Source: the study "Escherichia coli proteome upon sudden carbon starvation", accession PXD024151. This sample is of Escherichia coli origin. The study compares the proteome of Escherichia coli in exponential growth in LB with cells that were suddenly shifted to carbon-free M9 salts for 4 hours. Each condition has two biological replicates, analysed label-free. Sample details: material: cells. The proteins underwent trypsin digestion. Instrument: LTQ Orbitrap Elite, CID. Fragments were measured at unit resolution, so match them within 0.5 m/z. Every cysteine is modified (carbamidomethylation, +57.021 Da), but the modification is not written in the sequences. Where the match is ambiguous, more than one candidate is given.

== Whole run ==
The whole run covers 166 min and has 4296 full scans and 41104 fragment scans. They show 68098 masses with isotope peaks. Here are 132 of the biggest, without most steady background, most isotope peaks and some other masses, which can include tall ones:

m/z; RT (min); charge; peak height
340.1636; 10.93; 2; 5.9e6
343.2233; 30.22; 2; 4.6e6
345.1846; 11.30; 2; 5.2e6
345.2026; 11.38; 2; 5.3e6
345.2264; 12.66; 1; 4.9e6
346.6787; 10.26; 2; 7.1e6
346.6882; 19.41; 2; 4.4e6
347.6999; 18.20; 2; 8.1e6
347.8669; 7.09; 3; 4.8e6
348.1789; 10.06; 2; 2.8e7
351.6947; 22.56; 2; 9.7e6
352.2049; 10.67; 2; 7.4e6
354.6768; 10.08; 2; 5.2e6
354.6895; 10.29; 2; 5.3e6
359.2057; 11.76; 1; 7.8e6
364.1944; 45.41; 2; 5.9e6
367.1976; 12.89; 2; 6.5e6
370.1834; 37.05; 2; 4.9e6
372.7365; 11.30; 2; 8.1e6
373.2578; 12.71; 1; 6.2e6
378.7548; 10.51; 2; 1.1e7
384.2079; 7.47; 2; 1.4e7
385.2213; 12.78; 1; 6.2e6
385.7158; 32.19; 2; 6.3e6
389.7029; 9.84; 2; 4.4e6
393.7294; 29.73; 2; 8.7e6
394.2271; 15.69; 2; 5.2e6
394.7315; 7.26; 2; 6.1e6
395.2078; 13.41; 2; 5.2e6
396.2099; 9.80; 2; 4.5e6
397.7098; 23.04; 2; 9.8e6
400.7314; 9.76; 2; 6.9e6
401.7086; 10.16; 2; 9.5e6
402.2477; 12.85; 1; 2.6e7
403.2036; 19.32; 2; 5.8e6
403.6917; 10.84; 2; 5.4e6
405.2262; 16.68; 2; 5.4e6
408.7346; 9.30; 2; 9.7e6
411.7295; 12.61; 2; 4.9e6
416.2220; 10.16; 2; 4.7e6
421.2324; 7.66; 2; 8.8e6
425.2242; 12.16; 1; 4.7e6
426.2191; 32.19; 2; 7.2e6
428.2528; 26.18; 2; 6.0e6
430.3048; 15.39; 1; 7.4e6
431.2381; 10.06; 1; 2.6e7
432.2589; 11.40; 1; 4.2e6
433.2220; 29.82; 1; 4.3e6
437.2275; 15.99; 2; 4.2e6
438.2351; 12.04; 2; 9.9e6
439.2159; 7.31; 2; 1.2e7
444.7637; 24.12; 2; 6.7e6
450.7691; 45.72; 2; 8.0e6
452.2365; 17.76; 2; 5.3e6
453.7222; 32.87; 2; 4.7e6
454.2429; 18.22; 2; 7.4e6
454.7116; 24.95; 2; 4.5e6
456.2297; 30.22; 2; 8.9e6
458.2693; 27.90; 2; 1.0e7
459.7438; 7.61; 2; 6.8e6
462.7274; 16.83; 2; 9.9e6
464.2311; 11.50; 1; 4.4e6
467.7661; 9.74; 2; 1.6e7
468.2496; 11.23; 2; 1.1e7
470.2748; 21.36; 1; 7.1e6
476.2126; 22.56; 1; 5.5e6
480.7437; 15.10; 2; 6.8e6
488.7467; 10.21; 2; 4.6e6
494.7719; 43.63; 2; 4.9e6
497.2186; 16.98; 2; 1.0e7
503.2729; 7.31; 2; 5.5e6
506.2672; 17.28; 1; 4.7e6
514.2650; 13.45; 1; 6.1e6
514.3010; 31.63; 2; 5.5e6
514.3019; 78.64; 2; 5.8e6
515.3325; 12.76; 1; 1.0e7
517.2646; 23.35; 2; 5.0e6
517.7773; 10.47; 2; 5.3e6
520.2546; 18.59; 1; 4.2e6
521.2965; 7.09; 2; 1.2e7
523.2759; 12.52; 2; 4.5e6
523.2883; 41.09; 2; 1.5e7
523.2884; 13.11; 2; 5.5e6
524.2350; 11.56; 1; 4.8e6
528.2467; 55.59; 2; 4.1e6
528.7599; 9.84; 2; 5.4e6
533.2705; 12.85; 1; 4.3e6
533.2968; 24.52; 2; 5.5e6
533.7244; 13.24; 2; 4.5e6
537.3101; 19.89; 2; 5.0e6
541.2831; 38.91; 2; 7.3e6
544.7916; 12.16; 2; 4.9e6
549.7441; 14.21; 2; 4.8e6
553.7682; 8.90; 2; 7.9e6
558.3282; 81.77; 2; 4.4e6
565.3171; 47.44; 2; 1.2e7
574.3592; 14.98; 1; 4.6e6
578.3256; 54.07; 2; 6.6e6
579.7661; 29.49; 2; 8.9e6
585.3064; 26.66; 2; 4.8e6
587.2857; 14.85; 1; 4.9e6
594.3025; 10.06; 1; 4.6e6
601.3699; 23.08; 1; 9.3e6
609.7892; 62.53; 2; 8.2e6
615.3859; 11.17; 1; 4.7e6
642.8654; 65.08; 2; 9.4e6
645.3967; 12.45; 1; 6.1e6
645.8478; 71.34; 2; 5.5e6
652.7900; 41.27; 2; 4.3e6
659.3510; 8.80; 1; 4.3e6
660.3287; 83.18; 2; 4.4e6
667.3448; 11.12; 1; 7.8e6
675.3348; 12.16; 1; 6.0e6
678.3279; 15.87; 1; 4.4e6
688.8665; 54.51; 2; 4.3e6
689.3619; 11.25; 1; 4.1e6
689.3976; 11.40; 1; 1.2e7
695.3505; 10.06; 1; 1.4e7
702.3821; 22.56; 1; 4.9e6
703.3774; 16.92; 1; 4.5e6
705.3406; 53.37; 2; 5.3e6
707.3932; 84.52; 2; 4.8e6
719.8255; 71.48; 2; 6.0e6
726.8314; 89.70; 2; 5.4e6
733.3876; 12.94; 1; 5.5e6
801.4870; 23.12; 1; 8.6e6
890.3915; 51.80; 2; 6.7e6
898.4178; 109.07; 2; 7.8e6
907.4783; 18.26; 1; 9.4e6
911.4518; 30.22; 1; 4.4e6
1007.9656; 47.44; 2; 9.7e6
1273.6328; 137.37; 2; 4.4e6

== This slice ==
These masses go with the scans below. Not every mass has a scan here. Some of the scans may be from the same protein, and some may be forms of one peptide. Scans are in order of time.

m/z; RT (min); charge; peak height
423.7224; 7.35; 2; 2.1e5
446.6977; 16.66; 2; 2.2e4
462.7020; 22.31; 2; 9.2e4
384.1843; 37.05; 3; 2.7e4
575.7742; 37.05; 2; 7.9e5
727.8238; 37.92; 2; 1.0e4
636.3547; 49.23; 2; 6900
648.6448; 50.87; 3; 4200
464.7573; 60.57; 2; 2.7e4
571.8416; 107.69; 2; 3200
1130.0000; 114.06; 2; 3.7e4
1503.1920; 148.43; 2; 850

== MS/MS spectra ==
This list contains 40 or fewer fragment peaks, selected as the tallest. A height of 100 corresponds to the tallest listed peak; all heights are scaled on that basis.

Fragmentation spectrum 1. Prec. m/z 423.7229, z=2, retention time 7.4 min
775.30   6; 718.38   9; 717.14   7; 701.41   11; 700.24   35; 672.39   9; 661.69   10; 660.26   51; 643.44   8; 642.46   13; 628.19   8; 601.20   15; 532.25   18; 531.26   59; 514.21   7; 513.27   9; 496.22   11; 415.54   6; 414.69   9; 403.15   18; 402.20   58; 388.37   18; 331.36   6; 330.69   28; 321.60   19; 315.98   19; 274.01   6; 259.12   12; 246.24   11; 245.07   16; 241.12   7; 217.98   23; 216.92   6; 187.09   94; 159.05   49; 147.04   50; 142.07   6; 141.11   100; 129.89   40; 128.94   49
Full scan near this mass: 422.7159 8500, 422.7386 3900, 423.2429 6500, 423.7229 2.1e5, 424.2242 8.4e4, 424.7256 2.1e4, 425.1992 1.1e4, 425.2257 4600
Assigned peaks: 128.94 is y(1)-H2O+, 147.04 is y(1)+, 159.05 is a(2)+, 187.09 is b(2)+, 315.98 is b(3)+, 321.60 is y(5)-H2O++, 330.69 is y(5)++, 388.37 is y(6)++, 402.20 is y(3)+, 403.15 is y(3)+ iso1, 414.69 is prec-H2O++, 513.27 is y(4)-H2O+, 531.26 is y(4)+, 532.25 is y(4)+ iso1, 601.20 is b(5)+, 660.26 is y(5)+, 700.24 is b(6)+, 701.41 is b(6)+ iso1, 775.30 is y(6)+
Possible peptides:
* ADEERVK: 99%

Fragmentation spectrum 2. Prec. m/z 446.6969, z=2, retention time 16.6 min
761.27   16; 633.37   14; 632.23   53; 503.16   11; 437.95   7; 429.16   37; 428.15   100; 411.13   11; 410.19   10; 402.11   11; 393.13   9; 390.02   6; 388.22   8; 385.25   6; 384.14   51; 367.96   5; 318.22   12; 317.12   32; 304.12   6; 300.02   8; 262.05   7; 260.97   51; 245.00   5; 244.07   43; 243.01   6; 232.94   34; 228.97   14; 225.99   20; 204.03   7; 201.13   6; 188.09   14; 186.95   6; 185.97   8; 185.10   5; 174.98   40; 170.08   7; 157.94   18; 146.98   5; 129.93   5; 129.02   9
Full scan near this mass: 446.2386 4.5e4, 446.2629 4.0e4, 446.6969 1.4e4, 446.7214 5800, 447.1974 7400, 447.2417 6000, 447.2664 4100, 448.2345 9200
Assigned peaks: 157.94 is y(1)-NH3+, 174.98 is y(1)+, 232.94 is a(2)+, 243.01 is b(2)-H2O+, 260.97 is b(2)+, 317.12 is y(5)++, 388.22 is y(3)+, 390.02 is b(3)+, 503.16 is y(4)+, 632.23 is y(5)+, 633.37 is y(5)+ iso1, 761.27 is y(6)+
Possible peptides:
* MEEDNVR: 99%

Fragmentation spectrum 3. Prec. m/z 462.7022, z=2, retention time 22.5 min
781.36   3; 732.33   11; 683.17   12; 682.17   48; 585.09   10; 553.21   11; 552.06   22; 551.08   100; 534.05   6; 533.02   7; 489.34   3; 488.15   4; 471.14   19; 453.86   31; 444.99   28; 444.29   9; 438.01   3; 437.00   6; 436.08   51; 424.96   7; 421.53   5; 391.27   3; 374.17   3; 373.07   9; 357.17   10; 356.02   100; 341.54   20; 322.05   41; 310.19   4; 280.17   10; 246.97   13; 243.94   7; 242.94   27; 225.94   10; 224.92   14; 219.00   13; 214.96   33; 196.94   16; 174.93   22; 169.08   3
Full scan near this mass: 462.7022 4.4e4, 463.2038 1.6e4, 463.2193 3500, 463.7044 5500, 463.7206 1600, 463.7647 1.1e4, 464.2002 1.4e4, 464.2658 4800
Assigned peaks: 174.93 is y(1)+, 214.96 is a(2)+, 224.92 is b(2)-H2O+, 242.94 is b(2)+, 322.05 is y(2)+, 341.54 is y(5)++, 356.02 is b(3)-H2O+, 357.17 is b(3)-H2O+ iso1, 436.08 is y(3)+, 437.00 is y(3)+ iso1, 453.86 is prec-H2O++, 471.14 is b(4)-H2O+, 533.02 is y(4)-H2O+, 551.08 is y(4)+, 552.06 is y(4)+ iso1, 585.09 is b(5)-H2O+, 682.17 is y(5)+, 683.17 is y(5)+ iso1
Possible peptides:
* ELMDNM(+15.99)R: 99%

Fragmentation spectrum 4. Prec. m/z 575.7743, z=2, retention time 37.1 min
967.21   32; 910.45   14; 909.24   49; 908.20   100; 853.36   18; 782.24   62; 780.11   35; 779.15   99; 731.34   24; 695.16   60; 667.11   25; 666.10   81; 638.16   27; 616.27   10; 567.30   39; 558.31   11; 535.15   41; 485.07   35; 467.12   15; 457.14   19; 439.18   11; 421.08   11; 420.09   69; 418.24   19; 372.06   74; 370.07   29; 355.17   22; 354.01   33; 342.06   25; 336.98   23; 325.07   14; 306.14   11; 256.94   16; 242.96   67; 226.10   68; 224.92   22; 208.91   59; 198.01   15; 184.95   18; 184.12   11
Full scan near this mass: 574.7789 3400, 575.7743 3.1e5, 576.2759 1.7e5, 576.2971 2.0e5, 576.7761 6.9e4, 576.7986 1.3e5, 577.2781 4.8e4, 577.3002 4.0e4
Assigned peaks: 224.92 is b(2)-H2O+, 242.96 is b(2)+, 306.14 is y(2)+, 354.01 is b(3)-H2O+, 372.06 is b(3)+, 420.09 is y(3)+, 421.08 is y(3)+ iso1, 457.14 is a(4)+, 467.12 is b(4)-H2O+, 485.07 is b(4)+, 535.15 is y(4)+, 616.27 is b(5)+, 666.10 is y(5)+, 667.11 is y(5)+ iso1, 779.15 is y(6)+, 780.11 is y(6)+ iso1, 908.20 is y(7)+, 909.24 is y(7)+ iso1
Possible peptides:
* NKELMDNMR: 99%

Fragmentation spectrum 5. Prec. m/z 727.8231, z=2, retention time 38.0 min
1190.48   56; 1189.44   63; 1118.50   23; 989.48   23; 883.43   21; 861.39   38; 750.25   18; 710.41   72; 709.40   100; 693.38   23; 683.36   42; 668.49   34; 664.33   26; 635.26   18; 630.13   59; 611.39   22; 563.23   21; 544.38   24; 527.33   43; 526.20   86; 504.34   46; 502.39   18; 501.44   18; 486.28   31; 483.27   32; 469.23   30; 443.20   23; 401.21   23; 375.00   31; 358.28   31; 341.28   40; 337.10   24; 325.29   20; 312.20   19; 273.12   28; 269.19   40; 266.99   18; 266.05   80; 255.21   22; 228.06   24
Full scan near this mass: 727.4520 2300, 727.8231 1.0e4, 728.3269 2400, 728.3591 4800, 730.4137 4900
Assigned peaks: 266.05 is y(2)+, 337.10 is y(3)+, 483.27 is y(8)++, 750.25 is y(6)+, 861.39 is b(8)+, 989.48 is b(9)+, 1118.50 is b(10)+, 1189.44 is b(11)+, 1190.48 is b(11)+ iso1
Possible peptides:
* VAFGDSQRQEASC: 99%

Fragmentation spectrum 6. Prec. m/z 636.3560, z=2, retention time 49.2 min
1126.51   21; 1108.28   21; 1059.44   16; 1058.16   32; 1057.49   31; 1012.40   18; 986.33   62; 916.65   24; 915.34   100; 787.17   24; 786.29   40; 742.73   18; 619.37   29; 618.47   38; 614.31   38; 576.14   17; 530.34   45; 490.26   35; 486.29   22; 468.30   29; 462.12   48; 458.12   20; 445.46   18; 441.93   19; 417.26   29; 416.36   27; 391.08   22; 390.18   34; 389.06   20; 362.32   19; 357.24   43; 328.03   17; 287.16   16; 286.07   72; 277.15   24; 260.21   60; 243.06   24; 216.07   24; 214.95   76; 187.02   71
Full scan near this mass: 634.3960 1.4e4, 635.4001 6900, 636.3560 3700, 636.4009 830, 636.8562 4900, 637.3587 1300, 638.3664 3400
Assigned peaks: 187.02 is a(2)+, 214.95 is b(2)+, 243.06 is y(2)-NH3+, 260.21 is y(2)+, 286.07 is b(3)+, 357.24 is b(4)+, 416.36 is y(4)+, 458.12 is a(5)+ or y(8)++, 468.30 is b(5)-H2O+, 486.29 is b(5)+, 530.34 is y(5)+, 614.31 is b(6)+, 786.29 is y(7)+, 787.17 is y(7)+ iso1, 915.34 is y(8)+, 986.33 is y(9)+, 1012.40 is b(10)+, 1057.49 is y(10)+
Possible peptides:
* TLAAEQQNGVLK: 99%

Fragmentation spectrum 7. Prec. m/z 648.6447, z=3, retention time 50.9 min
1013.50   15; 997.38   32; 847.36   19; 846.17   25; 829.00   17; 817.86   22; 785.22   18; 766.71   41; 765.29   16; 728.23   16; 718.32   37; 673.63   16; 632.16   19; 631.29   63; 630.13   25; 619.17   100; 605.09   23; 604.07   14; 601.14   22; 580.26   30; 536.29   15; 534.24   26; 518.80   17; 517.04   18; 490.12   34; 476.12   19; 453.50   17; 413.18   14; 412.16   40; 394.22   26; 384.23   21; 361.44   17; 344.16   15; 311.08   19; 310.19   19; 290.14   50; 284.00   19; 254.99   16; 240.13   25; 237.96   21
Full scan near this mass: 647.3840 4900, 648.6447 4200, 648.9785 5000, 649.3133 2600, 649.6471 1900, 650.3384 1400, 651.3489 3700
Assigned peaks: 240.13 is b(2)+, 290.14 is y(2)+, 310.19 is y(5)++, 394.22 is b(4)-H2O+, 412.16 is b(4)+, 413.18 is b(4)+ iso1, 490.12 is y(4)+, 536.29 is y(10)-H2O++, 580.26 is b(5)-H2O+, 619.17 is y(5)+, 718.32 is y(6)+, 728.23 is b(13)++, 766.71 is y(13)++, 817.86 is y(14)++
Possible peptides:
* (-17.03)-QQATWKEKDGAVEAEDR: 99%

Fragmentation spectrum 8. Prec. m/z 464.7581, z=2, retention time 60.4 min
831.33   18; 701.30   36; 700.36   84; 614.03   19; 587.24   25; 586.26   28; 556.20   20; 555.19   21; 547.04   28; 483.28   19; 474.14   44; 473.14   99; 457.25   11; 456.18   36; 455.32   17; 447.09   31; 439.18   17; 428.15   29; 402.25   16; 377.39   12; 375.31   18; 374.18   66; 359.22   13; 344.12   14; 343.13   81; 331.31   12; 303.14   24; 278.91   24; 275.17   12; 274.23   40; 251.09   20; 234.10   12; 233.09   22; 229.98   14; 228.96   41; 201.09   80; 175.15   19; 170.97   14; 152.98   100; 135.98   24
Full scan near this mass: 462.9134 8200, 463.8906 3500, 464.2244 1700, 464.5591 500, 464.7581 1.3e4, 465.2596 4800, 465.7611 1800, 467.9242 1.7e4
Assigned peaks: 175.15 is y(1)+, 201.09 is a(2)+, 228.96 is b(2)+, 303.14 is y(2)+, 343.13 is b(3)+, 374.18 is y(3)+, 375.31 is y(3)+ iso1, 428.15 is a(4)+, 439.18 is b(4)-NH3+, 473.14 is y(4)+, 555.19 is b(5)+, 586.26 is y(5)+, 700.36 is y(6)+, 701.30 is y(6)+ iso1, 831.33 is y(7)+
Possible peptides:
* PMNIVAQR: 99%

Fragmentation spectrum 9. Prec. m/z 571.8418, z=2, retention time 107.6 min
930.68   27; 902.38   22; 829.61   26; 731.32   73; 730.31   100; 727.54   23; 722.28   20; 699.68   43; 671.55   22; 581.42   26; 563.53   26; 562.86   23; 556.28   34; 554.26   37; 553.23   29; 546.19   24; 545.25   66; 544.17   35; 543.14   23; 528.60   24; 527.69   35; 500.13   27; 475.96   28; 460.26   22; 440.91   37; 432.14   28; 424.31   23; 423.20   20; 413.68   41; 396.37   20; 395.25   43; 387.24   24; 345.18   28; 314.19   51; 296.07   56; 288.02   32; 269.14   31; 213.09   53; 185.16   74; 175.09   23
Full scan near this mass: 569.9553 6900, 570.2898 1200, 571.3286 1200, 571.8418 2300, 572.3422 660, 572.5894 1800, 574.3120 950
Assigned peaks: 175.09 is y(1)+, 185.16 is a(2)+, 213.09 is b(2)+, 288.02 is y(2)+, 296.07 is b(3)-H2O+, 314.19 is b(3)+, 395.25 is b(4)-H2O+, 544.17 is y(4)+, 562.86 is prec-H2O++, 581.42 is b(5)-H2O+, 727.54 is b(6)+, 730.31 is y(5)+, 829.61 is y(6)+, 930.68 is y(7)+
Possible peptides:
* VLTVWQQLR: 99%

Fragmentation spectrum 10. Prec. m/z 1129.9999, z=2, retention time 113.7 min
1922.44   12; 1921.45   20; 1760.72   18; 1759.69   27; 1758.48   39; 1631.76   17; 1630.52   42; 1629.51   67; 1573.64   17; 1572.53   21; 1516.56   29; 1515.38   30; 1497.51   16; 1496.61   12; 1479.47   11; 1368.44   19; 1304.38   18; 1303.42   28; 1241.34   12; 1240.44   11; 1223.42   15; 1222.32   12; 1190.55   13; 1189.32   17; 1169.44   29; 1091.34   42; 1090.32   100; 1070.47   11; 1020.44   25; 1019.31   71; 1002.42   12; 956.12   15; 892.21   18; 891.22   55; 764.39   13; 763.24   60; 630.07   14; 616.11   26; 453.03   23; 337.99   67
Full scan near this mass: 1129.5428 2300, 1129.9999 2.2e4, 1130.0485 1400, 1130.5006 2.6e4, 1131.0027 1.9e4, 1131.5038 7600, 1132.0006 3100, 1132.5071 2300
Assigned peaks: 337.99 is y(2)+, 453.03 is y(3)+, 616.11 is y(4)+, 630.07 is b(6)+, 763.24 is y(5)+, 764.39 is y(5)+ iso1, 891.22 is y(6)+, 892.21 is y(6)+ iso1, 956.12 is b(10)+, 1019.31 is y(7)+, 1020.44 is y(7)+ iso1, 1090.32 is y(8)+, 1091.34 is y(8)+ iso1, 1169.44 is b(12)+, 1189.32 is y(9)+, 1222.32 is b(13)-H2O+, 1223.42 is b(13)-NH3+, 1240.44 is b(13)+, 1303.42 is y(10)+, 1304.38 is y(10)+ iso1, 1368.44 is b(14)+, 1479.47 is b(15)-NH3+, 1496.61 is b(15)+, 1497.51 is y(12)-H2O+, 1515.38 is y(12)+, 1516.56 is y(12)+ iso1, 1572.53 is y(13)+, 1573.64 is y(13)+ iso1, 1629.51 is y(14)+, 1630.52 is y(14)+ iso1, 1758.48 is y(15)+
Possible peptides:
* SGPCVEGGPDNVAQQFYDYR: 99%

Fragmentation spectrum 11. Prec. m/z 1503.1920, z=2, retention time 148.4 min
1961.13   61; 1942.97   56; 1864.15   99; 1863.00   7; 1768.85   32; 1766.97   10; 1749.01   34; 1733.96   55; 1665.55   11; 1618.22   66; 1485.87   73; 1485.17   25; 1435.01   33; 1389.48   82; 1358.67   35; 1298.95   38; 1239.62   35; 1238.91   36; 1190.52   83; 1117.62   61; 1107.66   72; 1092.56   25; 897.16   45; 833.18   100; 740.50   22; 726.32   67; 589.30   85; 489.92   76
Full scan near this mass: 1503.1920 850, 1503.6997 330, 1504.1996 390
Assigned peaks: 1190.52 is y(9)+, 1239.62 is b(11)-NH3+, 1618.22 is y(13)+, 1749.01 is y(14)+, 1942.97 is b(17)+, 1961.13 is y(16)+
Possible peptides:
* QGDQGWQDEVLMIQEGQCWVIDDVR isolated at M+1: 60%

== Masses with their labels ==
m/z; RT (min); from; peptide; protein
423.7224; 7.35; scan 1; ADEERVK; tig
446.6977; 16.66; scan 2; MEEDNVR; lplA
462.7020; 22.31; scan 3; ELMDNM(+15.99)R; tig
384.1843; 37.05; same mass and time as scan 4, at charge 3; NKELMDNMR; tig
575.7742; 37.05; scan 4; NKELMDNMR; tig
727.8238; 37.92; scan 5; VAFGDSQRQEASC; lsrA
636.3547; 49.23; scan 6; TLAAEQQNGVLK; pabC
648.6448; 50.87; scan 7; (-17.03)-QQATWKEKDGAVEAEDR; tig
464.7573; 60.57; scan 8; PMNIVAQR; tig
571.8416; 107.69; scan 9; VLTVWQQLR; dadX
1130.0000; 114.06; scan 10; SGPCVEGGPDNVAQQFYDYR; ybjP
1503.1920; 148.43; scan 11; QGDQGWQDEVLMIQEGQCWVIDDVR isolated at M+1 (uncertain); ybjP, if the peptide is right

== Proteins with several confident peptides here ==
- Scans 1, 3, 4, 7 and 8: 5 peptides of Trigger factor (tig, P0A851). These scans cover residues 50-57, 147-163, 362-368 and 391-399 of its 432 residues.